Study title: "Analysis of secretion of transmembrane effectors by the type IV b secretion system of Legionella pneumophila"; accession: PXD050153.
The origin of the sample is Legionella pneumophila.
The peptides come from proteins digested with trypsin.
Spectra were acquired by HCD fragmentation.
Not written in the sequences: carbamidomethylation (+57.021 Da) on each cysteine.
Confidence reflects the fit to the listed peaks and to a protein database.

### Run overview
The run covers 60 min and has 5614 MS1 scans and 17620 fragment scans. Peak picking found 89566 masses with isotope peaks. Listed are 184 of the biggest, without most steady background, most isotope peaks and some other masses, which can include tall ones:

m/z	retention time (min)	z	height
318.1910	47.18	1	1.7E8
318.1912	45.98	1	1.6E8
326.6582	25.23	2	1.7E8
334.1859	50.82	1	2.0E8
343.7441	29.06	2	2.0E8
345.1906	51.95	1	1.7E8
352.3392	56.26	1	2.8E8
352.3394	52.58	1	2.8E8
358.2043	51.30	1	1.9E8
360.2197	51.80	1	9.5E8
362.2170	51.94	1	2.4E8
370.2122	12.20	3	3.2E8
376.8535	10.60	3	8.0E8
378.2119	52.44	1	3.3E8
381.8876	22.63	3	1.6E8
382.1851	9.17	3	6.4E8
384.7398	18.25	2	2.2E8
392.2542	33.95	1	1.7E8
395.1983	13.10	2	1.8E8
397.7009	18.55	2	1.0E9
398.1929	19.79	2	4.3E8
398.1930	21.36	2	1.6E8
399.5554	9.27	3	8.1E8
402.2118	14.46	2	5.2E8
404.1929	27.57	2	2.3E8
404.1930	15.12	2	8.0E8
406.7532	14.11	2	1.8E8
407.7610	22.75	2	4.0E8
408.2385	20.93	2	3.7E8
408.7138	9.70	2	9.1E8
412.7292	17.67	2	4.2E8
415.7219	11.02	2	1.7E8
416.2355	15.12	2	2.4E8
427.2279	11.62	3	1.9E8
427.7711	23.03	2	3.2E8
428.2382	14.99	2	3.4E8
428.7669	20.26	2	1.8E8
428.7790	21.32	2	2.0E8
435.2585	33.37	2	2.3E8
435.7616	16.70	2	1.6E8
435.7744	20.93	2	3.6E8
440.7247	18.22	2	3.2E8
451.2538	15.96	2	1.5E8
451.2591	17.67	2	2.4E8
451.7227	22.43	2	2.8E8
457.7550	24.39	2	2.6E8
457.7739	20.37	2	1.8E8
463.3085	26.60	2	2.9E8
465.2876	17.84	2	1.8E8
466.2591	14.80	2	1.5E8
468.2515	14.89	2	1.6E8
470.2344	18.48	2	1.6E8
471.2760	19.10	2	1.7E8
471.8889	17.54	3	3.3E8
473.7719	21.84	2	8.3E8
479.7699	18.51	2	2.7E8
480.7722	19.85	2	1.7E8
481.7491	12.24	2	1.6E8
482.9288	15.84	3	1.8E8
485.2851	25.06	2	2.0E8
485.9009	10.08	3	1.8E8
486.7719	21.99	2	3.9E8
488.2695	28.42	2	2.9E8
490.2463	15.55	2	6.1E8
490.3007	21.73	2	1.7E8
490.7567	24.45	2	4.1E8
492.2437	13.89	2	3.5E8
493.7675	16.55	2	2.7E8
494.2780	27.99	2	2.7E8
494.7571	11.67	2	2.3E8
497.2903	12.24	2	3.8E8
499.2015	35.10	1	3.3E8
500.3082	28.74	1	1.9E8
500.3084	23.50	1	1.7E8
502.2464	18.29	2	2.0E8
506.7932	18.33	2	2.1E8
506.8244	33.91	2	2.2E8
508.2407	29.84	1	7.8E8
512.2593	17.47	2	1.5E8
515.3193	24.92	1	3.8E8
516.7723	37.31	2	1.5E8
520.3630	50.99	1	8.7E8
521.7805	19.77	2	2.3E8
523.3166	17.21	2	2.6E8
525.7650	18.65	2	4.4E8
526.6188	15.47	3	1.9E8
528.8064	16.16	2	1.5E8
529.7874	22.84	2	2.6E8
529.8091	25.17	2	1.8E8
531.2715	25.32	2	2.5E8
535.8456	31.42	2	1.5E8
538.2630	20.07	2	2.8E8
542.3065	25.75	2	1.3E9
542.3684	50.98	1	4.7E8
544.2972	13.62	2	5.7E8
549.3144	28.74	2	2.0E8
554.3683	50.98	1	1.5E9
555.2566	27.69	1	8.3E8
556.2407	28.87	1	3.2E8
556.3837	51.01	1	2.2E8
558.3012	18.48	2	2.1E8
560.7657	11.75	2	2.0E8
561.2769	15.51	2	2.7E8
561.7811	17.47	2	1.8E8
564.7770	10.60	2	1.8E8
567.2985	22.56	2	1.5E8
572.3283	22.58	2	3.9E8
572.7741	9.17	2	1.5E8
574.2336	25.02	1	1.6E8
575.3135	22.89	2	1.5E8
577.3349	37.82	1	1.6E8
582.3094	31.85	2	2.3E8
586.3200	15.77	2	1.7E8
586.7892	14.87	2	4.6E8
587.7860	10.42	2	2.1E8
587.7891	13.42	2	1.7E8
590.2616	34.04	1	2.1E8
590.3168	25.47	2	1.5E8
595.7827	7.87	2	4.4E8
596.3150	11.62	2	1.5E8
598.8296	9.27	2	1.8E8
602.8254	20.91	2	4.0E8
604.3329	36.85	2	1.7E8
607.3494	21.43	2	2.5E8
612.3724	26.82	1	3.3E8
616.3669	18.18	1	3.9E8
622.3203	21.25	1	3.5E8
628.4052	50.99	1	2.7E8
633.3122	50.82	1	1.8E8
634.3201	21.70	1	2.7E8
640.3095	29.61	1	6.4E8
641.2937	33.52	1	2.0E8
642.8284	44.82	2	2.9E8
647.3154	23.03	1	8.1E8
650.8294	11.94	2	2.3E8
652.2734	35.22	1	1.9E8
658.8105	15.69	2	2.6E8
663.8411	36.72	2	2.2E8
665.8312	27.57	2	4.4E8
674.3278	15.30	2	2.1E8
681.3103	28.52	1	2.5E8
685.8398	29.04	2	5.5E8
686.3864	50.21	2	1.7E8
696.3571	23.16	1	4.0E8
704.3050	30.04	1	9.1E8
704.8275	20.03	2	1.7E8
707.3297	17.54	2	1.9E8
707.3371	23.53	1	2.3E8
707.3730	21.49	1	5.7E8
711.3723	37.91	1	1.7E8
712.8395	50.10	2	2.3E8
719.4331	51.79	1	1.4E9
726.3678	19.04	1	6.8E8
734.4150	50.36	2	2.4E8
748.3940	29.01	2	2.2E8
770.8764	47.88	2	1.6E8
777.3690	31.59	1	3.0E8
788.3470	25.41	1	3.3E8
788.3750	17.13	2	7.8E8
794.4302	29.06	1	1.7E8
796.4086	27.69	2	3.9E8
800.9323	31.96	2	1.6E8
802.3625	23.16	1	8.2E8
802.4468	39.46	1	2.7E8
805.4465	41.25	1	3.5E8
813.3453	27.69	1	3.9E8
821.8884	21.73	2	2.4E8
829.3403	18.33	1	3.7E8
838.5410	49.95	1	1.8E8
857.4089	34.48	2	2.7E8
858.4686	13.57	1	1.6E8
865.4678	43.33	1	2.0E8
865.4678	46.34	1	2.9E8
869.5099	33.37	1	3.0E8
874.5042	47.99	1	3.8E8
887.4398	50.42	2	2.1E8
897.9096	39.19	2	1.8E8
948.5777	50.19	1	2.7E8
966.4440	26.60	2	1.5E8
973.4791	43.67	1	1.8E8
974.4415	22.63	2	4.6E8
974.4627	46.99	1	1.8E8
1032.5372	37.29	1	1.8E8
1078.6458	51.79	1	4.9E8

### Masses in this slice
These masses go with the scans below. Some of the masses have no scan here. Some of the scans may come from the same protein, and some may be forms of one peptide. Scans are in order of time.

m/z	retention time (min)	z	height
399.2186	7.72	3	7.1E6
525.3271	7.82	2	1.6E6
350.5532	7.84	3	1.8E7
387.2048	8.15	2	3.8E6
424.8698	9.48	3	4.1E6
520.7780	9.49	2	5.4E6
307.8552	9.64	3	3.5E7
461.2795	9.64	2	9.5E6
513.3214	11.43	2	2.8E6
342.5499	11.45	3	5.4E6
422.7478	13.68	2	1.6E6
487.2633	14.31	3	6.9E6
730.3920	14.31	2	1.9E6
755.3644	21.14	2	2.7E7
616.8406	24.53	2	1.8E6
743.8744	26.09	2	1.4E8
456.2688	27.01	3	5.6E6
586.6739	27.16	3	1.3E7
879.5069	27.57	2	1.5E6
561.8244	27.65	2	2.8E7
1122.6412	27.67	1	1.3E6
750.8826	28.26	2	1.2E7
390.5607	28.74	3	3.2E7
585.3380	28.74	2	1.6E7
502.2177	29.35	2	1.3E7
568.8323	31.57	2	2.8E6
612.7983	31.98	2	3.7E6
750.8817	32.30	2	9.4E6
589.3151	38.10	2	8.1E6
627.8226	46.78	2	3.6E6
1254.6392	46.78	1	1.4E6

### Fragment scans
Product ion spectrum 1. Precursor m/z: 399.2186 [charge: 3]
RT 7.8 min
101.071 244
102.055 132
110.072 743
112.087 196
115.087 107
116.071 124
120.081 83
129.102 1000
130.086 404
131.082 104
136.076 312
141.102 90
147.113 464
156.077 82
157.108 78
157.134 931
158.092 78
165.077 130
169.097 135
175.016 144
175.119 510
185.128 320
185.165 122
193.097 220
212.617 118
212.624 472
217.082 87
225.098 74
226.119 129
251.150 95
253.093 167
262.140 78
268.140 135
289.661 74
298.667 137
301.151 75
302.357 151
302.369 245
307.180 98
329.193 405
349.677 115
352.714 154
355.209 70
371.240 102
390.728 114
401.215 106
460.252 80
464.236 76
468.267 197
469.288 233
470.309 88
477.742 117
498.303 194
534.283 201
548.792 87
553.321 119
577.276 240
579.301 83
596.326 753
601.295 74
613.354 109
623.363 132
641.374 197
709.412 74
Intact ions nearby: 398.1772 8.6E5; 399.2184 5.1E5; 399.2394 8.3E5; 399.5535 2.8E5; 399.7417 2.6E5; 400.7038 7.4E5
Ion assignments: [(147.113, "y_1"), (464.236, "y_4"), (601.295, "y_5"), (301.151, "y_5 2+"), (349.677, "y_6 2+"), (548.792, "y_9 2+"), (498.303, "b_4"), (129.102, "y_1-H2O"), (130.086, "y_1-NH3"), (185.165, "a_2"), (470.309, "a_4"), (102.055, "imm(E)"), (110.072, "imm(H)"), (112.087, "imm(R-NH3)")]
Peptide call: VLREPHTSEK
ID confidence: 0.85
Runners-up: something else (prob. 0.15)

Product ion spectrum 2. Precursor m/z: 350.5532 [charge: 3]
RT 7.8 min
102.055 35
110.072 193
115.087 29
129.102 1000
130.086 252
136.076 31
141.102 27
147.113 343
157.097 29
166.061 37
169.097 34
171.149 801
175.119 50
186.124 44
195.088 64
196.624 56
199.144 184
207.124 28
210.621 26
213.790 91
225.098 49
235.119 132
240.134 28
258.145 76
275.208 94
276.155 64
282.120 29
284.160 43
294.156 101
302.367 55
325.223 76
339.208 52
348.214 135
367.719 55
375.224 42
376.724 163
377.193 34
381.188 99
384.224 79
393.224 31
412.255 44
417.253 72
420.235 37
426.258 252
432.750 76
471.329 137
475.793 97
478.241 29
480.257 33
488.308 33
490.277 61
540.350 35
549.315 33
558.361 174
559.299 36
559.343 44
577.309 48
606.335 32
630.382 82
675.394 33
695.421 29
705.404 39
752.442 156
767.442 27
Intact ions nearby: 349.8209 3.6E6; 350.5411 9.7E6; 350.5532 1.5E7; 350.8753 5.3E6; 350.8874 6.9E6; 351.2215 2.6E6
Ion assignments: [(147.113, "y_1"), (275.208, "y_2"), (471.329, "y_4"), (558.361, "y_5"), (695.421, "y_6"), (348.214, "y_6 2+"), (752.442, "y_7"), (376.724, "y_7 2+"), (426.258, "y_8 2+"), (475.793, "y_9 2+"), (199.144, "b_2"), (129.102, "y_1-H2O"), (130.086, "y_1-NH3"), (540.350, "y_5-H2O"), (339.208, "y_6-H2O 2+"), (367.719, "y_7-H2O 2+"), (417.253, "y_8-H2O 2+"), (171.149, "a_2"), (157.097, "int(VG)"), (195.088, "int(GH)"), (225.098, "int(HS)"), (282.120, "int(GHS)"), (284.160, "int(SPV)"), (294.156, "int(VGH)"), (325.223, "int(PVK)"), (381.188, "int(VGHS)"), (393.224, "int(VVGH)"), (412.255, "int(SPVK)"), (110.072, "imm(H)")]
Peptide call: VVVGHSPVKK
ID confidence: 0.99

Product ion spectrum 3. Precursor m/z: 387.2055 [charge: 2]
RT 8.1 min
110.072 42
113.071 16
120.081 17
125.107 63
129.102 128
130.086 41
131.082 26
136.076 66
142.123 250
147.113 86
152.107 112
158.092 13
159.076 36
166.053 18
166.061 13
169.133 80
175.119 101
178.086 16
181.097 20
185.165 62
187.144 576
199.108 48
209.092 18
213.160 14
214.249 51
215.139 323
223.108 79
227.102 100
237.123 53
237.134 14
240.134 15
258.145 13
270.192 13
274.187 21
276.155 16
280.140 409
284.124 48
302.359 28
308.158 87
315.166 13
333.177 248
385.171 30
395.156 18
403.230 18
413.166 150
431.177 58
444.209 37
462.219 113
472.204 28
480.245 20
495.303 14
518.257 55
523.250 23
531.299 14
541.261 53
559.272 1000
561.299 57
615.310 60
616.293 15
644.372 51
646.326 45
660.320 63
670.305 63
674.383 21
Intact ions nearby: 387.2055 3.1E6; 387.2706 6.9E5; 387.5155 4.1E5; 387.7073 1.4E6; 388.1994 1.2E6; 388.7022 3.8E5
Ion assignments: [(147.113, "y_1"), (276.155, "y_2"), (333.177, "y_3"), (462.219, "y_4"), (559.272, "y_5"), (280.140, "y_5 2+"), (660.320, "y_6"), (215.139, "b_2"), (129.102, "y_1-H2O"), (130.086, "y_1-NH3"), (258.145, "y_2-H2O"), (315.166, "y_3-H2O"), (444.209, "y_4-H2O"), (541.261, "y_5-H2O"), (480.245, "b_5-H2O"), (187.144, "a_2"), (181.097, "int(TP-H2O)"), (199.108, "int(TP)"), (209.092, "int(PE-H2O)"), (227.102, "int(PE)"), (284.124, "int(PEG)"), (385.171, "int(TPEG)"), (413.166, "int(PEGE)")]
Peptide call: LTPEGEK
ID confidence: 0.98

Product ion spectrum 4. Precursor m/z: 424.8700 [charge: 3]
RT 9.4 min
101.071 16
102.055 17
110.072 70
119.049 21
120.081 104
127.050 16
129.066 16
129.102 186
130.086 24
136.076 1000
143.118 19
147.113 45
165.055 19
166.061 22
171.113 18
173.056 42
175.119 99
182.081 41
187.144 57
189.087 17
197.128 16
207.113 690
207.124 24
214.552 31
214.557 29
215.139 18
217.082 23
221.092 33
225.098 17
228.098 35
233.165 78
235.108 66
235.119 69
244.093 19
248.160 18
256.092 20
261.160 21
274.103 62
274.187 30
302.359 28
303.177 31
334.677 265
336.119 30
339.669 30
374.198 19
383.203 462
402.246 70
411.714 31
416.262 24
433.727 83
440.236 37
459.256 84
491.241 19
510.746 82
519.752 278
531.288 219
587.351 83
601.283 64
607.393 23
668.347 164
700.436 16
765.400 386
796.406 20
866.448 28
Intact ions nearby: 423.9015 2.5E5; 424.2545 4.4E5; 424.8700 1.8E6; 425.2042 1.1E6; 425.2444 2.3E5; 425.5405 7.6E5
Ion assignments: [(175.119, "y_1"), (274.187, "y_2"), (402.246, "y_3"), (531.288, "y_4"), (668.347, "y_5"), (334.677, "y_5 2+"), (765.400, "y_6"), (383.203, "y_6 2+"), (866.448, "y_7"), (433.727, "y_7 2+"), (491.241, "y_8 2+"), (519.752, "y_9 2+"), (601.283, "y_10 2+"), (235.108, "b_2"), (374.198, "y_6-H2O 2+"), (510.746, "y_9-H2O 2+"), (207.113, "a_2"), (173.056, "int(GD)"), (189.087, "int(DT-CO)"), (207.124, "int(PH-CO)"), (217.082, "int(DT)"), (221.092, "int(YG)"), (235.119, "int(PH)"), (256.092, "int(GDT-H2O)"), (274.103, "int(GDT)"), (336.119, "int(YGD)"), (101.071, "imm(Q)"), (102.055, "imm(E)"), (110.072, "imm(H)"), (136.076, "imm(Y)")]
Peptide call: AYGDTPHEQVR
ID confidence: 0.99

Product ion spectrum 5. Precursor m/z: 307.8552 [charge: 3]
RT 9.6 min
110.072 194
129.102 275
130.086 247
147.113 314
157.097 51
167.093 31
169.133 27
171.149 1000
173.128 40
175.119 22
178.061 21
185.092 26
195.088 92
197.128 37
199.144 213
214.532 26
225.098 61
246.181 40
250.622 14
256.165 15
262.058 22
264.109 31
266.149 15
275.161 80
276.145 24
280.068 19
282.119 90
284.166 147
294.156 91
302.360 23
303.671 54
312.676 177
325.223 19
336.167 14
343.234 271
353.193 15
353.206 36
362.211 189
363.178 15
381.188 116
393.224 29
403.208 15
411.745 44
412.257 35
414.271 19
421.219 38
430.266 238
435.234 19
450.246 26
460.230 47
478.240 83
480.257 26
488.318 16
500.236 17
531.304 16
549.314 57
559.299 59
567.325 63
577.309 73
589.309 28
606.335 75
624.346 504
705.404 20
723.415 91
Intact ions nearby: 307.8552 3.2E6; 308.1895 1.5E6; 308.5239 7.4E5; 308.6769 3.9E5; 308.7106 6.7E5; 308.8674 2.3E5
Relative to scan 2, this peptide measures about 128.09 Da lighter. Shared peaks include scan 2's b_2 and y_1. Moved by the same mass, divided by the ion's charge: scan 2's y_4 to 343.234 (y_3 here), y_5 to 430.266 (y_4 here), y_6 to 567.325 (y_5 here), y_6 2+ to 284.166 (y_5 2+ here), y_7 to 624.346 (y_6 here).
Ion assignments: [(147.113, "y_1"), (246.181, "y_2"), (343.234, "y_3"), (430.266, "y_4"), (567.325, "y_5"), (284.166, "y_5 2+"), (624.346, "y_6"), (312.676, "y_6 2+"), (723.415, "y_7"), (362.211, "y_7 2+"), (411.745, "y_8 2+"), (199.144, "b_2"), (129.102, "y_1-H2O"), (130.086, "y_1-NH3"), (325.223, "y_3-H2O"), (412.257, "y_4-H2O"), (549.314, "y_5-H2O"), (275.161, "y_5-H2O 2+"), (606.335, "y_6-H2O"), (303.671, "y_6-H2O 2+"), (705.404, "y_7-H2O"), (353.206, "y_7-H2O 2+"), (171.149, "a_2"), (157.097, "int(VG)"), (167.093, "int(GH-CO)"), (169.133, "int(PV-CO)"), (185.092, "int(SP)"), (195.088, "int(GH)"), (197.128, "int(PV)"), (225.098, "int(HS)"), (256.165, "int(VVG)"), (264.109, "int(GHS-H2O)"), (282.119, "int(GHS)"), (294.156, "int(VGH)"), (381.188, "int(VGHS)"), (393.224, "int(VVGH)"), (421.219, "int(HSPV)"), (110.072, "imm(H)")]
Peptide call: VVVGHSPVK
ID confidence: 0.99

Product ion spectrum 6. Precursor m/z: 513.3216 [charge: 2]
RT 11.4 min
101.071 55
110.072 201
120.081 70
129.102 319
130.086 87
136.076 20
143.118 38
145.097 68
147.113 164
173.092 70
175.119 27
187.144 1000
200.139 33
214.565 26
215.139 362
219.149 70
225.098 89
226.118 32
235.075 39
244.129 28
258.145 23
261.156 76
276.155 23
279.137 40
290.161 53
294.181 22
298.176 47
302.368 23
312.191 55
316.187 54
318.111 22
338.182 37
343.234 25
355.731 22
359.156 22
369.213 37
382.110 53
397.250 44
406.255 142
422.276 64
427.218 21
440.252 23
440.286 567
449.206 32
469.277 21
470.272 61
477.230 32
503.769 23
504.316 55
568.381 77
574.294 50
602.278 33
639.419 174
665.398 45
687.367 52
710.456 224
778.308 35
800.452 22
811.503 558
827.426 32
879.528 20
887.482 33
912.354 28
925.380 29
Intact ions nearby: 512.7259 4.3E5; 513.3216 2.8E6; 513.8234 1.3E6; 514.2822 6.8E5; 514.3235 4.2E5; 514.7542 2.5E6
Ion assignments: [(147.113, "y_1"), (343.234, "y_3"), (440.286, "y_4"), (568.381, "y_5"), (639.419, "y_6"), (710.456, "y_7"), (355.731, "y_7 2+"), (811.503, "y_8"), (406.255, "y_8 2+"), (215.139, "b_2"), (316.187, "b_3"), (879.528, "b_9"), (129.102, "y_1-H2O"), (130.086, "y_1-NH3"), (422.276, "y_4-H2O"), (397.250, "y_8-H2O 2+"), (298.176, "b_3-H2O"), (369.213, "b_4-H2O"), (440.252, "b_5-H2O"), (665.398, "b_7-H2O"), (187.144, "a_2"), (504.316, "precursor-H2O 2+"), (145.097, "int(TA-CO)"), (173.092, "int(TA)"), (200.139, "int(AK)"), (226.118, "int(TAA-H2O)"), (244.129, "int(TAA)"), (294.181, "int(PPV)")]
Peptide call: TLTAAKPPVK
ID confidence: 0.99

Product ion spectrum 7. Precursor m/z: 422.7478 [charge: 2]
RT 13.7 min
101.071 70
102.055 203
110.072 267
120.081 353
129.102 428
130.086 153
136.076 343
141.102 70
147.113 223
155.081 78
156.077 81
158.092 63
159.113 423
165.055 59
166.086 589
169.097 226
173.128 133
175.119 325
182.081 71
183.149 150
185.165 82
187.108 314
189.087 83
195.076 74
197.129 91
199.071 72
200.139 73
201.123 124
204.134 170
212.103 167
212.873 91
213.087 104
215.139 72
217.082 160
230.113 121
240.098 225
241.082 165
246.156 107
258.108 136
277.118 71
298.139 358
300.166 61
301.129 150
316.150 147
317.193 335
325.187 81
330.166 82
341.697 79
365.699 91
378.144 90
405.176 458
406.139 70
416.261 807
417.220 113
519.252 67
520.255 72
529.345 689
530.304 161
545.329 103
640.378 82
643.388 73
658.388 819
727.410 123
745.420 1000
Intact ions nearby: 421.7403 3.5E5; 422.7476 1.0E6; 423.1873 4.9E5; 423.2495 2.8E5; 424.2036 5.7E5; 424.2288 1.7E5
Ion assignments: [(175.119, "y_1"), (246.156, "y_2"), (317.193, "y_3"), (416.261, "y_4"), (529.345, "y_5"), (658.388, "y_6"), (745.420, "y_7"), (187.108, "b_2"), (316.150, "b_3"), (158.092, "y_1-NH3"), (300.166, "y_3-NH3"), (727.410, "y_7-H2O"), (169.097, "b_2-H2O"), (298.139, "b_3-H2O"), (159.113, "a_2"), (189.087, "int(SQ(deam)-CO)"), (199.071, "int(SQ(deam)-H2O)"), (217.082, "int(SQ(deam))"), (330.166, "int(SQ(deam)I)")]
Peptide call: VSQ(deam)IVAAR
ID confidence: 0.99

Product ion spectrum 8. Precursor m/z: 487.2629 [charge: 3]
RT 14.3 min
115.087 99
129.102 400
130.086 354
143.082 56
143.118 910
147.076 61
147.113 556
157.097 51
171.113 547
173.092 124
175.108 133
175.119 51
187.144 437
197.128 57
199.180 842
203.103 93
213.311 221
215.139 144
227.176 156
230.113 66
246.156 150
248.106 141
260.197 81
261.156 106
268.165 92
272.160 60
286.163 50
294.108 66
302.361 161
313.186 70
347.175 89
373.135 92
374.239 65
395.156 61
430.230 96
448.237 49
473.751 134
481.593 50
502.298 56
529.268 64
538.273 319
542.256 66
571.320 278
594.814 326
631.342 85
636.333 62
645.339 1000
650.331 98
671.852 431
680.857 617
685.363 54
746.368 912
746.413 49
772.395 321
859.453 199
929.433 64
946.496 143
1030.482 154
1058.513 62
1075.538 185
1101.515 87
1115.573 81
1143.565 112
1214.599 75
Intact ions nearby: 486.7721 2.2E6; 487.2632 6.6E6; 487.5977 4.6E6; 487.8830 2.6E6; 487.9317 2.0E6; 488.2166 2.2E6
Ion assignments: [(147.113, "y_1"), (260.197, "y_2"), (746.413, "y_6"), (946.496, "y_8"), (473.751, "y_8 2+"), (1075.538, "y_9"), (538.273, "y_9 2+"), (594.814, "y_10 2+"), (645.339, "y_11 2+"), (680.857, "y_12 2+"), (171.113, "b_2"), (272.160, "b_3"), (129.102, "y_1-H2O"), (130.086, "y_1-NH3"), (1058.513, "y_9-NH3"), (529.268, "y_9-H2O 2+"), (636.333, "y_11-H2O 2+"), (671.852, "y_12-H2O 2+"), (143.118, "a_2"), (173.092, "int(AT)"), (187.144, "int(TL-CO)"), (197.128, "int(TL-H2O)"), (215.139, "int(TL)")]
Peptide call: VATLEAERENSIK
ID confidence: 0.99
Likely co-fragmented peptide: IIDEQLNK [z=2] - b_2 227.176, y_2 261.156, y_3 374.239, y_4 502.298, y_5 631.342, y_6 746.368, y_7 859.453

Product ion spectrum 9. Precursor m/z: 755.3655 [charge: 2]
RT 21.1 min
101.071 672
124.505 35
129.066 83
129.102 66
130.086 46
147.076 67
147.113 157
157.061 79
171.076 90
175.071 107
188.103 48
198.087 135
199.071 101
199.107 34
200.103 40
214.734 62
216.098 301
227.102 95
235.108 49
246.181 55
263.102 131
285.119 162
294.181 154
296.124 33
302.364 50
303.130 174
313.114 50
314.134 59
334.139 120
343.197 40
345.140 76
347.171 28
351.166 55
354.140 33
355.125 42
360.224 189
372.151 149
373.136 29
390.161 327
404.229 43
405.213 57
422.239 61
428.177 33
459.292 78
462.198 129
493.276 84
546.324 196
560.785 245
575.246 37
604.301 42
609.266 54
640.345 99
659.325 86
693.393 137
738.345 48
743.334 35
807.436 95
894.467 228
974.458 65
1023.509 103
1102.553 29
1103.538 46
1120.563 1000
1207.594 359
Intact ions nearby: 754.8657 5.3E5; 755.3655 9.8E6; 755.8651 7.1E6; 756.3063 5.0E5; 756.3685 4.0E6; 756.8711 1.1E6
Ion assignments: [(147.113, "y_1"), (246.181, "y_2"), (360.224, "y_3"), (459.292, "y_4"), (546.324, "y_5"), (693.393, "y_6"), (807.436, "y_7"), (894.467, "y_8"), (1023.509, "y_9"), (1120.563, "y_10"), (560.785, "y_10 2+"), (1207.594, "y_11"), (604.301, "y_11 2+"), (175.071, "b_2"), (303.130, "b_3"), (390.161, "b_4"), (129.102, "y_1-H2O"), (130.086, "y_1-NH3"), (343.197, "y_3-NH3"), (1102.553, "y_10-H2O"), (1103.538, "y_10-NH3"), (659.325, "y_12-H2O 2+"), (157.061, "b_2-H2O"), (285.119, "b_3-H2O"), (372.151, "b_4-H2O"), (373.136, "b_4-NH3"), (147.076, "a_2"), (188.103, "int(SQ-CO)"), (198.087, "int(SQ-H2O)"), (199.107, "int(PE-CO)"), (216.098, "int(SQ)"), (227.102, "int(PE)"), (235.108, "int(FS)"), (296.124, "int(SPE-H2O)"), (314.134, "int(SPE)"), (428.177, "int(PESN)"), (575.246, "int(PESNF)"), (101.071, "imm(Q)")]
Peptide call: SSQSPESNFSVNVK
ID confidence: 0.99

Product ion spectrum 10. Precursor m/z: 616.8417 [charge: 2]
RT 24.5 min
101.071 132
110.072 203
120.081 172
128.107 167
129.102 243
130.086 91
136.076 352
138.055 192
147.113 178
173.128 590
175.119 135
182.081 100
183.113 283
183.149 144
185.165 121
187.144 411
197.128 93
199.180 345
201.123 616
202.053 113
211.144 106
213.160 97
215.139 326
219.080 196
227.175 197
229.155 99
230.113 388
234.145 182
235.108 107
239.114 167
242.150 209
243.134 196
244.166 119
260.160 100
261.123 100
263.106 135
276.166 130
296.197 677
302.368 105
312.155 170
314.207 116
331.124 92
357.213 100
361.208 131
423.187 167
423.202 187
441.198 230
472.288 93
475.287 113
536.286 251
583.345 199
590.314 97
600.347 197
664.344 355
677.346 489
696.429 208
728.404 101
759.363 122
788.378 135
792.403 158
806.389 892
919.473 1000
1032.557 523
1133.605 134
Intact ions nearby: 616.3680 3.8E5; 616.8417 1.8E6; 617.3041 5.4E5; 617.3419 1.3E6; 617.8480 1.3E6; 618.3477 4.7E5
Ion assignments: [(147.113, "y_1"), (234.145, "y_2"), (475.287, "y_4"), (590.314, "y_5"), (677.346, "y_6"), (806.389, "y_7"), (919.473, "y_8"), (1032.557, "y_9"), (1133.605, "y_10"), (201.123, "b_2"), (314.207, "b_3"), (129.102, "y_1-H2O"), (130.086, "y_1-NH3"), (788.378, "y_7-H2O"), (183.113, "b_2-H2O"), (296.197, "b_3-H2O"), (173.128, "a_2"), (187.144, "int(TI-CO)"), (197.128, "int(TI-H2O)"), (199.180, "int(IL-CO)"), (215.139, "int(TI)"), (227.175, "int(IL)"), (242.150, "int(QL)"), (243.134, "int(LQ(deam))"), (331.124, "int(SDQ)"), (101.071, "imm(Q)")]
Peptide call: VTILQ(deam)SDQLSK
ID confidence: 0.99

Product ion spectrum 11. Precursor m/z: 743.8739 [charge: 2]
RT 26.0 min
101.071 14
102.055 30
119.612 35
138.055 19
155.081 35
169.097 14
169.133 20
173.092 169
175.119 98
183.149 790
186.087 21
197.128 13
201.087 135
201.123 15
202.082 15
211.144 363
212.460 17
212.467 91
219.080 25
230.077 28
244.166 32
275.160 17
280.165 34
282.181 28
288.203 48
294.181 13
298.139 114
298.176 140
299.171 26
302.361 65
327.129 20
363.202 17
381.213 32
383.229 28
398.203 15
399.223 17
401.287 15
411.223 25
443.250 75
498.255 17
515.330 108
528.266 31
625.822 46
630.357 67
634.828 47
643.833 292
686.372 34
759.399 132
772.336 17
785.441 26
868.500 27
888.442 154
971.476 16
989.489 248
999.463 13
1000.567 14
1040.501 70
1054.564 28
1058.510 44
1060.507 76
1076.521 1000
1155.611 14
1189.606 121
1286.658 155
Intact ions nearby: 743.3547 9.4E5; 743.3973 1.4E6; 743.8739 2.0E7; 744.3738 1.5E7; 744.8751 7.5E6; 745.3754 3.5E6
Ion assignments: [(175.119, "y_1"), (288.203, "y_2"), (401.287, "y_3"), (515.330, "y_4"), (630.357, "y_5"), (759.399, "y_6"), (888.442, "y_7"), (989.489, "y_8"), (1076.521, "y_9"), (1189.606, "y_10"), (1286.658, "y_11"), (643.833, "y_11 2+"), (201.087, "b_2"), (298.139, "b_3"), (411.223, "b_4"), (498.255, "b_5"), (971.476, "y_8-H2O"), (1058.510, "y_9-H2O"), (634.828, "y_11-H2O 2+"), (173.092, "a_2"), (383.229, "a_4"), (183.149, "int(PI-CO)"), (201.123, "int(IS)"), (202.082, "int(DN-CO)"), (211.144, "int(PI)"), (230.077, "int(DN)"), (280.165, "int(PIS-H2O)"), (298.176, "int(PIS)"), (399.223, "int(PIST)"), (528.266, "int(PISTE)"), (102.055, "imm(E)")]
Peptide call: AEPISTEEDNLIR
ID confidence: 0.99

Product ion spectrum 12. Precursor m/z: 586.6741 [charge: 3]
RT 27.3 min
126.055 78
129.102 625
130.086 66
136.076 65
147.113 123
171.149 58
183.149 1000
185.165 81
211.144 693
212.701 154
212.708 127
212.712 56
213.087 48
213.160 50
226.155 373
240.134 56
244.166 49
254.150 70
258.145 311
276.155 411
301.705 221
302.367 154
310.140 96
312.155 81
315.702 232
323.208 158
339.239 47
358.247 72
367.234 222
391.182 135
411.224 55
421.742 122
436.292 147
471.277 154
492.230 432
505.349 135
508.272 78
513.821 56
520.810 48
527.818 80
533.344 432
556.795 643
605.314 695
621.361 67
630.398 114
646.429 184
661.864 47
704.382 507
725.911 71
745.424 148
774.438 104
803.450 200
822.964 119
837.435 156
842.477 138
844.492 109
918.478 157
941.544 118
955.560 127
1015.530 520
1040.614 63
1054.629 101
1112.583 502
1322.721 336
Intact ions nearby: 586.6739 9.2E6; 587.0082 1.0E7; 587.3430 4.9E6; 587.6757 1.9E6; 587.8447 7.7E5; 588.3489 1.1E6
Ion assignments: [(147.113, "y_1"), (276.155, "y_2"), (391.182, "y_3"), (492.230, "y_4"), (605.314, "y_5"), (704.382, "y_6"), (803.450, "y_7"), (918.478, "y_8"), (1015.530, "y_9"), (508.272, "y_9 2+"), (1112.583, "y_10"), (556.795, "y_10 2+"), (1322.721, "y_12"), (661.864, "y_12 2+"), (725.911, "y_13 2+"), (774.438, "y_14 2+"), (822.964, "y_15 2+"), (211.144, "b_2"), (436.292, "b_4"), (533.344, "b_5"), (646.429, "b_6"), (955.560, "b_9"), (1054.629, "b_10"), (527.818, "b_10 2+"), (129.102, "y_1-H2O"), (130.086, "y_1-NH3"), (258.145, "y_2-H2O"), (183.149, "a_2"), (505.349, "a_5"), (185.165, "int(VI-CO)"), (213.087, "int(PD)"), (213.160, "int(VI)"), (226.155, "int(PK)"), (310.140, "int(PPD)"), (312.155, "int(PDV)"), (323.208, "int(PPK)"), (339.239, "int(KPL)"), (411.224, "int(PDVV)"), (621.361, "int(PPDVVI)"), (630.398, "int(PPKPLP)")]
Peptide call: LPPKPLPPDVVITDEK
ID confidence: 0.99

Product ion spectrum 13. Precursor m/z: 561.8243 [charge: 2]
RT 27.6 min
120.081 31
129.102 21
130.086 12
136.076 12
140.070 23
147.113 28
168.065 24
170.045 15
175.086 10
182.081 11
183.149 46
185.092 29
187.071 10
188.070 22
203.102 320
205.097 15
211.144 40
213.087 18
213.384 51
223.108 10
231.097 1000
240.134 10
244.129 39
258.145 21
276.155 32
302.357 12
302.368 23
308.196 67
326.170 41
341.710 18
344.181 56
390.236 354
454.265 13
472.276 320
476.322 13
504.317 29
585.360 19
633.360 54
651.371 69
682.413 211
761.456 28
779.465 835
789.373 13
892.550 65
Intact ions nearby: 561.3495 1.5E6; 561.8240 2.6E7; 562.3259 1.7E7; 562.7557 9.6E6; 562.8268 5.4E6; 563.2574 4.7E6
Ion assignments: [(147.113, "y_1"), (276.155, "y_2"), (472.276, "y_4"), (585.360, "y_5"), (682.413, "y_6"), (341.710, "y_6 2+"), (779.465, "y_7"), (390.236, "y_7 2+"), (892.550, "y_8"), (231.097, "b_2"), (344.181, "b_3"), (651.371, "b_6"), (129.102, "y_1-H2O"), (130.086, "y_1-NH3"), (258.145, "y_2-H2O"), (454.265, "y_4-H2O"), (761.456, "y_7-H2O"), (213.087, "b_2-H2O"), (326.170, "b_3-H2O"), (633.360, "b_6-H2O"), (203.102, "a_2"), (183.149, "int(IP-CO)"), (211.144, "int(IP)"), (308.196, "int(IPP)"), (504.317, "int(PPIPV)")]
Peptide call: TEIPPIPVEK
ID confidence: 0.99

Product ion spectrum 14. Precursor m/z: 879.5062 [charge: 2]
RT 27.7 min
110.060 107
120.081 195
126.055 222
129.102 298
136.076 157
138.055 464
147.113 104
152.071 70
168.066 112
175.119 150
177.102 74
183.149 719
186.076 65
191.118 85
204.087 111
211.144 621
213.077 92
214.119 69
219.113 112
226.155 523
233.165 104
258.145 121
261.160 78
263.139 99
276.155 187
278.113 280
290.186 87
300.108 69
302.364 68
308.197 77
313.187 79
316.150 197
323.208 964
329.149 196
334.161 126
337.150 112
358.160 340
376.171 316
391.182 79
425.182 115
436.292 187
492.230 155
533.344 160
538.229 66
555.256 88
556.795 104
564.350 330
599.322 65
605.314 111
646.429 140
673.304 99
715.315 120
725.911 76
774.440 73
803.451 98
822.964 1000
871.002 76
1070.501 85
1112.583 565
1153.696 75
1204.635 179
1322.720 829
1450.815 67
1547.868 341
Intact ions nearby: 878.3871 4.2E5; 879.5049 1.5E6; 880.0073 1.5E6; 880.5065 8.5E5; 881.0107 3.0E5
Same neutral mass as scan 12, in a different charge state and at about the same time. Recurring here: scan 12's y_5, y_7, y_10, y_10 2+, y_12, y_13 2+, y_14 2+ and y_15 2+.
Ion assignments: [(147.113, "y_1"), (276.155, "y_2"), (391.182, "y_3"), (492.230, "y_4"), (605.314, "y_5"), (803.451, "y_7"), (1112.583, "y_10"), (556.795, "y_10 2+"), (1322.720, "y_12"), (1450.815, "y_13"), (725.911, "y_13 2+"), (1547.868, "y_14"), (774.440, "y_14 2+"), (822.964, "y_15 2+"), (211.144, "b_2"), (308.197, "b_3"), (436.292, "b_4"), (533.344, "b_5"), (646.429, "b_6"), (1153.696, "b_11"), (129.102, "y_1-H2O"), (258.145, "y_2-H2O"), (290.186, "b_3-H2O"), (183.149, "a_2"), (226.155, "int(PK)"), (323.208, "int(PPK)")]
Peptide call: LPPKPLPPDVVITDEK
ID confidence: 0.99

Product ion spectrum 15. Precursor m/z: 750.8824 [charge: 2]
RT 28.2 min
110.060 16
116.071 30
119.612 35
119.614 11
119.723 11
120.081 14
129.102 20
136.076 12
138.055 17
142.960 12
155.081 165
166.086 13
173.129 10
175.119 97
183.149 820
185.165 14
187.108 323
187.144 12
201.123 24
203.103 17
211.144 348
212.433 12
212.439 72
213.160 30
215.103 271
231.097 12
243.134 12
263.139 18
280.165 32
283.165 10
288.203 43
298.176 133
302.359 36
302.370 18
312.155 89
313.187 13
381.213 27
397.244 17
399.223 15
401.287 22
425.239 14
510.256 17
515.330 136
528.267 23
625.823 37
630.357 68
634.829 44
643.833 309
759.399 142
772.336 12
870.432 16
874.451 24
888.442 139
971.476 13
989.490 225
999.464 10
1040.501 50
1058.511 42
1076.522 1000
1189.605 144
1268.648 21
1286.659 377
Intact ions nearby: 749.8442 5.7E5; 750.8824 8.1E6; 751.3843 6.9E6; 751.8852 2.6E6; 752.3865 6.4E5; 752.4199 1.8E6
Compared with scan 11, the neutral mass is about 14.02 Da heavier. Recurring here: scan 11's y_5, y_6, y_7, y_8, y_9, y_10, y_11 and y_11 2+. Moved by the same mass: scan 11's b_2 to 215.103, b_3 to 312.155, b_4 to 425.239.
Ion assignments: [(175.119, "y_1"), (288.203, "y_2"), (401.287, "y_3"), (515.330, "y_4"), (630.357, "y_5"), (759.399, "y_6"), (888.442, "y_7"), (989.490, "y_8"), (1076.522, "y_9"), (1189.605, "y_10"), (1286.659, "y_11"), (643.833, "y_11 2+"), (215.103, "b_2"), (312.155, "b_3"), (425.239, "b_4"), (870.432, "y_7-H2O"), (971.476, "y_8-H2O"), (1058.511, "y_9-H2O"), (1268.648, "y_11-H2O"), (634.829, "y_11-H2O 2+"), (187.108, "a_2"), (397.244, "a_4"), (173.129, "int(IS-CO)"), (183.149, "int(PI-CO)"), (201.123, "int(IS)"), (203.103, "int(TE-CO)"), (211.144, "int(PI)"), (231.097, "int(TE)"), (280.165, "int(PIS-H2O)"), (298.176, "int(PIS)"), (399.223, "int(PIST)"), (528.267, "int(PISTE)")]
Peptide call: AE(me)PISTEEDNLIR
ID confidence: 0.90

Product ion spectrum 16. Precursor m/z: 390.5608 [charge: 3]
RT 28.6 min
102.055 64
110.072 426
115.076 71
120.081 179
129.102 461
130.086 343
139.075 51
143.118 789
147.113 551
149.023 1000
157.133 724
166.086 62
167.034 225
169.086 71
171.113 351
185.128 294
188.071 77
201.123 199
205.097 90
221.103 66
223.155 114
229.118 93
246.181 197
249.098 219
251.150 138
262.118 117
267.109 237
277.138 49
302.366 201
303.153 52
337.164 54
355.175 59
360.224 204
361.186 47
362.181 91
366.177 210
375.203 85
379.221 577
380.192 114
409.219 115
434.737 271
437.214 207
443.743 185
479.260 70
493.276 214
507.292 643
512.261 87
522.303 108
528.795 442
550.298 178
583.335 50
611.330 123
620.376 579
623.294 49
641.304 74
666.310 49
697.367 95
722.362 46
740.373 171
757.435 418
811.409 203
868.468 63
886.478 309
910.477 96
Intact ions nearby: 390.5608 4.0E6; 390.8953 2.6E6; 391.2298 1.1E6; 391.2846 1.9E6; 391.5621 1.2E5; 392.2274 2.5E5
Ion assignments: [(147.113, "y_1"), (246.181, "y_2"), (360.224, "y_3"), (507.292, "y_4"), (620.376, "y_5"), (757.435, "y_6"), (379.221, "y_6 2+"), (886.478, "y_7"), (443.743, "y_7 2+"), (493.276, "y_8 2+"), (528.795, "y_9 2+"), (185.128, "b_2"), (550.298, "b_5"), (129.102, "y_1-H2O"), (130.086, "y_1-NH3"), (868.468, "y_7-H2O"), (434.737, "y_7-H2O 2+"), (157.133, "a_2"), (522.303, "a_5"), (143.118, "int(AV-CO)"), (171.113, "int(AV)"), (201.123, "int(VE-CO)"), (223.155, "int(HI-CO)"), (229.118, "int(VE)"), (249.098, "int(EH-H2O)"), (251.150, "int(HI)"), (262.118, "int(FN)"), (267.109, "int(EH)"), (361.186, "int(FNV)"), (362.181, "int(EHI-H2O)"), (366.177, "int(VEH)"), (375.203, "int(IFN)"), (380.192, "int(EHI)"), (437.214, "int(AVEH)"), (479.260, "int(VEHI)"), (512.261, "int(HIFN)"), (102.055, "imm(E)"), (110.072, "imm(H)"), (120.081, "imm(F)")]
Peptide call: LAVEHIFNVK
ID confidence: 0.99

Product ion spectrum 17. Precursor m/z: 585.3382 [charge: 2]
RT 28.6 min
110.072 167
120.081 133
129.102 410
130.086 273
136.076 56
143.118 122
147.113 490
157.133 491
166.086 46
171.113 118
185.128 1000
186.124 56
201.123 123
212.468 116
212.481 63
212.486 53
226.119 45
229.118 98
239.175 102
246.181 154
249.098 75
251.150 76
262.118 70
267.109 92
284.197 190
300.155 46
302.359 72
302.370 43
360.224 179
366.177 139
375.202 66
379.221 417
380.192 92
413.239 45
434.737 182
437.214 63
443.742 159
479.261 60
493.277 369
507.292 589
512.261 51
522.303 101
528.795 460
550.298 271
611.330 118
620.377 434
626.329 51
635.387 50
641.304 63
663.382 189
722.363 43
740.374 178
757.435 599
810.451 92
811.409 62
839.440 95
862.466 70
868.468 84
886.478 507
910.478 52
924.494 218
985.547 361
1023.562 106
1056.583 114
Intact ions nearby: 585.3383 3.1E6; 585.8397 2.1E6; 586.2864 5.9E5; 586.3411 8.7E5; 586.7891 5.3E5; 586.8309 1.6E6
Same neutral mass as scan 16, at another charge and at about the same time. Shared peaks include scan 16's y_4, y_5, y_6, y_6 2+, y_7, y_7 2+, y_8 2+ and y_9 2+.
Ion assignments: [(147.113, "y_1"), (246.181, "y_2"), (360.224, "y_3"), (507.292, "y_4"), (620.377, "y_5"), (757.435, "y_6"), (379.221, "y_6 2+"), (886.478, "y_7"), (443.742, "y_7 2+"), (985.547, "y_8"), (493.277, "y_8 2+"), (1056.583, "y_9"), (528.795, "y_9 2+"), (185.128, "b_2"), (284.197, "b_3"), (413.239, "b_4"), (550.298, "b_5"), (663.382, "b_6"), (810.451, "b_7"), (924.494, "b_8"), (1023.562, "b_9"), (129.102, "y_1-H2O"), (130.086, "y_1-NH3"), (868.468, "y_7-H2O"), (434.737, "y_7-H2O 2+"), (157.133, "a_2"), (522.303, "a_5"), (635.387, "a_6"), (143.118, "int(AV-CO)"), (171.113, "int(AV)"), (201.123, "int(VE-CO)"), (229.118, "int(VE)"), (249.098, "int(EH-H2O)"), (251.150, "int(HI)"), (262.118, "int(FN)"), (267.109, "int(EH)"), (300.155, "int(AVE)"), (366.177, "int(VEH)"), (375.202, "int(IFN)"), (380.192, "int(EHI)"), (437.214, "int(AVEH)"), (479.261, "int(VEHI)"), (512.261, "int(HIFN)"), (110.072, "imm(H)"), (120.081, "imm(F)")]
Peptide call: LAVEHIFNVK
ID confidence: 0.99

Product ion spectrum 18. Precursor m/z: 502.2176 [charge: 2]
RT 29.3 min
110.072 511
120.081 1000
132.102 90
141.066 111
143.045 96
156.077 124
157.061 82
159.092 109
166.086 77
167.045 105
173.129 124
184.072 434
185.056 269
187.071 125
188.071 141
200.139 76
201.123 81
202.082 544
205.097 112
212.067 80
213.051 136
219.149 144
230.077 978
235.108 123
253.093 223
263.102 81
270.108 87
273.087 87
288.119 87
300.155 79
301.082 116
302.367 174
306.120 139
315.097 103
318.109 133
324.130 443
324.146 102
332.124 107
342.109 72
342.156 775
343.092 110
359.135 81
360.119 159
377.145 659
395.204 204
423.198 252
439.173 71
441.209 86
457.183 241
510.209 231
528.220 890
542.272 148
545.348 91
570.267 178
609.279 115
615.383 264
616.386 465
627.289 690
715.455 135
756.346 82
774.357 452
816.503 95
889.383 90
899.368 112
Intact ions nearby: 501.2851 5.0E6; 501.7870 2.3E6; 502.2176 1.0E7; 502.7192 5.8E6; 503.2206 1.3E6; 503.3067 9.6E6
Ion assignments: [(205.097, "y_1"), (342.156, "y_2"), (457.183, "y_3"), (528.220, "y_4"), (627.289, "y_5"), (774.357, "y_6"), (889.383, "y_7"), (230.077, "b_2"), (377.145, "b_3"), (324.146, "y_2-H2O"), (439.173, "y_3-H2O"), (510.209, "y_4-H2O"), (609.279, "y_5-H2O"), (756.346, "y_6-H2O"), (212.067, "b_2-H2O"), (213.051, "b_2-NH3"), (359.135, "b_3-H2O"), (360.119, "b_3-NH3"), (202.082, "a_2"), (187.071, "int(AD)"), (235.108, "int(DF-CO)"), (253.093, "int(DH)"), (263.102, "int(DF)"), (324.130, "int(ADH)"), (423.198, "int(VADH)"), (110.072, "imm(H)"), (120.081, "imm(F)"), (159.092, "imm(W)")]
Peptide call: NDFVADHW
ID confidence: 0.99

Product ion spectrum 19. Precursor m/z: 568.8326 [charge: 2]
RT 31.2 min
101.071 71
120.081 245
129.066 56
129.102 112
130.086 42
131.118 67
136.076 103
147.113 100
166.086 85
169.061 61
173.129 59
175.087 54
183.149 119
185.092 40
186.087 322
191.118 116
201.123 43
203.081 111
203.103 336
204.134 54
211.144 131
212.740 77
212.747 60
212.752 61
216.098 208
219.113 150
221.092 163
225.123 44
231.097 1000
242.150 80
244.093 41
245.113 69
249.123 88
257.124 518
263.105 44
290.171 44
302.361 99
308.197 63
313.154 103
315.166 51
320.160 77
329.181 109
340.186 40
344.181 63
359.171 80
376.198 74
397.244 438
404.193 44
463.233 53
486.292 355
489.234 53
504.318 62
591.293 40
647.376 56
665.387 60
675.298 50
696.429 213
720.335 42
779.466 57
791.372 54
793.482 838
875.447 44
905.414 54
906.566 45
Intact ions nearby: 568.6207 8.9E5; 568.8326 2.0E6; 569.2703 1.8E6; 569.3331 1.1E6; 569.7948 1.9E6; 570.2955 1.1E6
Compared with scan 13, the neutral mass is about 14.02 Da heavier. Recurring here: scan 13's b_2, b_3 and y_1. Shifted by that mass, divided by the ion's charge: scan 13's y_2 to 290.171, y_4 to 486.292, y_6 to 696.429, y_7 to 793.482, y_7 2+ to 397.244.
Ion assignments: [(147.113, "y_1"), (290.171, "y_2"), (486.292, "y_4"), (696.429, "y_6"), (793.482, "y_7"), (397.244, "y_7 2+"), (906.566, "y_8"), (231.097, "b_2"), (344.181, "b_3"), (129.102, "y_1-H2O"), (130.086, "y_1-NH3"), (203.103, "a_2"), (183.149, "int(IP-CO)"), (211.144, "int(IP)"), (308.197, "int(IPP)"), (340.186, "int(EIP)"), (504.318, "int(PPIPV)"), (647.376, "int(PPIPVE(me))")]
Peptide call: TEIPPIPVE(me)K
ID confidence: 0.90

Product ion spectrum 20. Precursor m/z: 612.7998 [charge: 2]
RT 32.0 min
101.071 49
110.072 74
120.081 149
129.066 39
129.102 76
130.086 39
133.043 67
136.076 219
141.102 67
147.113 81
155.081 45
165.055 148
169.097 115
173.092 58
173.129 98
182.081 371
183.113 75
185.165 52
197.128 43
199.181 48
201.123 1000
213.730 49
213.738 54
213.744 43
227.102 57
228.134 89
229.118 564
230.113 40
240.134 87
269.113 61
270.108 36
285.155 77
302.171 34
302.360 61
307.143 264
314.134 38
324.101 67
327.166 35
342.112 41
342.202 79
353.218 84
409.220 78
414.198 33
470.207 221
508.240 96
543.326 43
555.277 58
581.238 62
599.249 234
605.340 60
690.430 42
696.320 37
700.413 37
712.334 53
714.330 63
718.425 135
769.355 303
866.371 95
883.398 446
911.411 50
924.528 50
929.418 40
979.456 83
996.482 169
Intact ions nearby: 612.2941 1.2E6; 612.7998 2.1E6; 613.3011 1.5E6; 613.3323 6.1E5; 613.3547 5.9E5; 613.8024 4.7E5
Ion assignments: [(147.113, "y_1"), (307.143, "y_2"), (470.207, "y_3"), (599.249, "y_4"), (712.334, "y_5"), (769.355, "y_6"), (883.398, "y_7"), (996.482, "y_8"), (229.118, "b_2"), (342.202, "b_3"), (129.102, "y_1-H2O"), (130.086, "y_1-NH3"), (581.238, "y_4-H2O"), (866.371, "y_7-NH3"), (979.456, "y_8-NH3"), (201.123, "a_2"), (228.134, "int(LN)"), (285.155, "int(LNG)"), (324.101, "int(YC)"), (414.198, "int(NGIE)"), (133.043, "imm(C(cam))"), (136.076, "imm(Y)")]
Peptide call: DLLNGIEYCK
ID confidence: 0.99

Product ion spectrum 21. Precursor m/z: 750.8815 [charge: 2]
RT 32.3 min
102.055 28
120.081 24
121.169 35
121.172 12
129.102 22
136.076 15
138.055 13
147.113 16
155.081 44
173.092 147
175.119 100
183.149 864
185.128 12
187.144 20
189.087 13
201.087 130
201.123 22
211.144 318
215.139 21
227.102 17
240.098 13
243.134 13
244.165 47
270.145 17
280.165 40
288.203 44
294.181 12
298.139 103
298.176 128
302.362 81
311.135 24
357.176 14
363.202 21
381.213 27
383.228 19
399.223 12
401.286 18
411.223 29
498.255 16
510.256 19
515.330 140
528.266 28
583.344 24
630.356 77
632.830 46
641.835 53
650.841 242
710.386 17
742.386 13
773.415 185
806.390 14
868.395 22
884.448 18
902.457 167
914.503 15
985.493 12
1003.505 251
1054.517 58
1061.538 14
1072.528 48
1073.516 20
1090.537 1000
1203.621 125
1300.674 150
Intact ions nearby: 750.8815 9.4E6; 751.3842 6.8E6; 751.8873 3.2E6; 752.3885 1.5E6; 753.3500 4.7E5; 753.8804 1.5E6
The same precursor as scan 15, but 4 min later. A modification may sit on another residue here, which would move the fragments between the two sites. Shared peaks include that scan's y_1, y_2, y_3, y_4 and y_5.
Ion assignments: [(175.119, "y_1"), (288.203, "y_2"), (401.286, "y_3"), (515.330, "y_4"), (630.356, "y_5"), (773.415, "y_6"), (902.457, "y_7"), (1003.505, "y_8"), (1090.537, "y_9"), (1203.621, "y_10"), (1300.674, "y_11"), (650.841, "y_11 2+"), (201.087, "b_2"), (298.139, "b_3"), (411.223, "b_4"), (498.255, "b_5"), (884.448, "y_7-H2O"), (985.493, "y_8-H2O"), (1072.528, "y_9-H2O"), (1073.516, "y_9-NH3"), (641.835, "y_11-H2O 2+"), (173.092, "a_2"), (270.145, "a_3"), (383.228, "a_4"), (183.149, "int(PI-CO)"), (189.087, "int(ST)"), (201.123, "int(IS)"), (211.144, "int(PI)"), (227.102, "int(EP)"), (280.165, "int(PIS-H2O)"), (298.176, "int(PIS)"), (399.223, "int(PIST)"), (528.266, "int(PISTE)"), (102.055, "imm(E)")]
Peptide call: AEPISTEE(me)DNLIR
ID confidence: 0.90

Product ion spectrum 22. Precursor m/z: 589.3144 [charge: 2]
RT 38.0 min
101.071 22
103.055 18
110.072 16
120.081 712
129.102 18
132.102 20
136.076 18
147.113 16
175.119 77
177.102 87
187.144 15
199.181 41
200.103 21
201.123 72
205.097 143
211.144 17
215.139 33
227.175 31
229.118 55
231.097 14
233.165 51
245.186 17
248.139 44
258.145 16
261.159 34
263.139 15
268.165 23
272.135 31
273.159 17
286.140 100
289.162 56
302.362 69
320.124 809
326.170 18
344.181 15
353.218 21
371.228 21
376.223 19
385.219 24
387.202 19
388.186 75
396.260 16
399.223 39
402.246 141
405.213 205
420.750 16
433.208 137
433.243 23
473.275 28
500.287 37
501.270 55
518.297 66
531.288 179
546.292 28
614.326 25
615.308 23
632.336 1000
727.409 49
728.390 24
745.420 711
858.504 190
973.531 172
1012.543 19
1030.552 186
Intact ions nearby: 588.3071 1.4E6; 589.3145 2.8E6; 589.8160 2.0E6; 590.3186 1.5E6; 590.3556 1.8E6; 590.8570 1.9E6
Ion assignments: [(175.119, "y_1"), (289.162, "y_2"), (402.246, "y_3"), (531.288, "y_4"), (632.336, "y_5"), (745.420, "y_6"), (858.504, "y_7"), (973.531, "y_8"), (1030.552, "y_9"), (205.097, "b_2"), (320.124, "b_3"), (433.208, "b_4"), (546.292, "b_5"), (272.135, "y_2-NH3"), (385.219, "y_3-NH3"), (614.326, "y_5-H2O"), (615.308, "y_5-NH3"), (727.409, "y_6-H2O"), (728.390, "y_6-NH3"), (420.750, "y_7-H2O 2+"), (1012.543, "y_9-H2O"), (177.102, "a_2"), (405.213, "a_4"), (518.297, "a_5"), (187.144, "int(LT-CO)"), (199.181, "int(LL-CO)"), (201.123, "int(DL-CO)"), (215.139, "int(LT)"), (227.175, "int(LL)"), (229.118, "int(DL)"), (231.097, "int(TE)"), (286.140, "int(GDL)"), (326.170, "int(LTE-H2O)"), (344.181, "int(LTE)"), (399.223, "int(GDLL)"), (120.081, "imm(F)")]
Peptide call: FGDLLTELNR
ID confidence: 0.99

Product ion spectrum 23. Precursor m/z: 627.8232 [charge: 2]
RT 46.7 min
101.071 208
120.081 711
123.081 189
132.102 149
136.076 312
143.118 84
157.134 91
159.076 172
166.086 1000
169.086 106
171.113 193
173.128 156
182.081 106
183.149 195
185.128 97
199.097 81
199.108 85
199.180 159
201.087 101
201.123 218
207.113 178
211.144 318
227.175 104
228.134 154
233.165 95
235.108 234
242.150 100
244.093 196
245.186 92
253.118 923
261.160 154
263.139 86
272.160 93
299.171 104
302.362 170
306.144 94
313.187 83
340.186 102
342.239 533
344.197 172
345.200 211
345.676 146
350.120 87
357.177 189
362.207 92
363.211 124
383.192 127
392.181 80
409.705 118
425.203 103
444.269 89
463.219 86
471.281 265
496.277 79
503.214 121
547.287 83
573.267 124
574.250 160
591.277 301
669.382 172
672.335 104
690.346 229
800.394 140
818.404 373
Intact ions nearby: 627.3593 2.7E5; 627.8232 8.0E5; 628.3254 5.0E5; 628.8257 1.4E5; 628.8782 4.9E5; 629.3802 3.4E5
Ion assignments: [(166.086, "y_1"), (253.118, "y_2"), (244.093, "b_2"), (357.177, "b_3"), (591.277, "b_5"), (690.346, "b_6"), (818.404, "b_7"), (235.108, "y_2-H2O"), (306.144, "y_3-H2O"), (547.287, "y_5-H2O"), (503.214, "b_4-NH3"), (573.267, "b_5-H2O"), (574.250, "b_5-NH3"), (672.335, "b_6-H2O"), (800.394, "b_7-H2O"), (101.071, "a_1"), (143.118, "int(AV-CO)"), (157.134, "int(LA-CO)"), (159.076, "int(AS)"), (171.113, "int(AV)"), (185.128, "int(LA)"), (228.134, "int(VQ)"), (242.150, "int(QL)"), (272.160, "int(LAS)"), (299.171, "int(AVQ)"), (313.187, "int(QLA)"), (392.181, "int(DIY)"), (463.219, "int(DIYA)"), (120.081, "imm(F)"), (136.076, "imm(Y)")]
Peptide call: QDIYAVQLASF
ID confidence: 0.99

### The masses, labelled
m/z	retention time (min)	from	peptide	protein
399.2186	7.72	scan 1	VLREPHTSEK	rplW
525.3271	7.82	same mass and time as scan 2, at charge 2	VVVGHSPVKK	SPOR domain-containing protein (A0AAN5PH53)
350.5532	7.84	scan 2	VVVGHSPVKK	SPOR domain-containing protein (A0AAN5PH53)
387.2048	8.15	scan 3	LTPEGEK	Putative outer membrane lipoprotein (Q5ZWQ9)
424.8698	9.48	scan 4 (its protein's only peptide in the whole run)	AYGDTPHEQVR	Zinc metalloprotease HtpX (A0A378K9Y1) (rests on one peptide)
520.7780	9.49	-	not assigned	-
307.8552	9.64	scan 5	VVVGHSPVK	SPOR domain-containing protein (A0AAN5PH53)
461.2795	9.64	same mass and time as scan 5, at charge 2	VVVGHSPVK	SPOR domain-containing protein (A0AAN5PH53)
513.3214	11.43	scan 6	TLTAAKPPVK	SPOR domain-containing protein (A0AAN5PH53)
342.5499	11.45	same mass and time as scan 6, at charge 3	TLTAAKPPVK	SPOR domain-containing protein (A0AAN5PH53)
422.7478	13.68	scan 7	VSQ(deam)IVAAR	SPOR domain-containing protein (A0AAN5PH53)
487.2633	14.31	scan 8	VATLEAERENSIK	SPOR domain-containing protein (A0AAN5PH53)
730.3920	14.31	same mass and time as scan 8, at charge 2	VATLEAERENSIK	SPOR domain-containing protein (A0AAN5PH53)
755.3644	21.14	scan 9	SSQSPESNFSVNVK	SPOR domain-containing protein (A0AAN5PH53)
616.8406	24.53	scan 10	VTILQ(deam)SDQLSK	Putative outer membrane lipoprotein (Q5ZWQ9)
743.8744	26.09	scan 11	AEPISTEEDNLIR	SPOR domain-containing protein (A0AAN5PH53)
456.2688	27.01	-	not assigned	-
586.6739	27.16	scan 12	LPPKPLPPDVVITDEK	SPOR domain-containing protein (A0AAN5PH53)
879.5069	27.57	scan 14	LPPKPLPPDVVITDEK	SPOR domain-containing protein (A0AAN5PH53)
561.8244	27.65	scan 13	TEIPPIPVEK	SPOR domain-containing protein (A0AAN5PH53)
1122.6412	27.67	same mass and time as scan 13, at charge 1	TEIPPIPVEK	SPOR domain-containing protein (A0AAN5PH53)
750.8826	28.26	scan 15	AE(me)PISTEEDNLIR	SPOR domain-containing protein (A0AAN5PH53)
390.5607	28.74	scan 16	LAVEHIFNVK	rplW
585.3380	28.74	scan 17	LAVEHIFNVK	rplW
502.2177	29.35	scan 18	NDFVADHW	Putative outer membrane lipoprotein (Q5ZWQ9)
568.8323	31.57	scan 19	TEIPPIPVE(me)K	SPOR domain-containing protein (A0AAN5PH53)
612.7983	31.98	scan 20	DLLNGIEYCK	Thioredoxin domain-containing protein (Q5ZXI9)
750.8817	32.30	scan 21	AEPISTEE(me)DNLIR	SPOR domain-containing protein (A0AAN5PH53)
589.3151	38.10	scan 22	FGDLLTELNR	Thioredoxin domain-containing protein (Q5ZXI9)
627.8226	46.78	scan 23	QDIYAVQLASF	SPOR domain-containing protein (A0AAN5PH53)
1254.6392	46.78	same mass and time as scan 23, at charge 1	QDIYAVQLASF	SPOR domain-containing protein (A0AAN5PH53)

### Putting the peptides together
- Scans 1, 16 and 17: 2 peptides of Large ribosomal subunit protein uL23 (rplW, Q5ZYP1). These scans cover residues 9-18 and 44-53 of its 98 residues.
- Scans 2, 5, 6, 7, 8, 9, 11, 12, 13, 14, 15, 19, 21 and 23: 10 peptides of SPOR domain-containing protein (JBJ86_01950, A0AAN5PH53). These scans cover residues 34-63, 74-83, 91-103, 107-119, 140-149, 164-171, 177-187 and 222-231 of its 256 residues.
- Scans 3, 10 and 18: 3 peptides of Putative outer membrane lipoprotein (lpg1026, Q5ZWQ9). These scans cover residues 27-44 and 105-112 of its 124 residues.
- Scans 20 and 22: 2 peptides of Thioredoxin domain-containing protein (lpg0742, Q5ZXI9). These scans cover residues 110-119 and 146-155 of its 417 residues.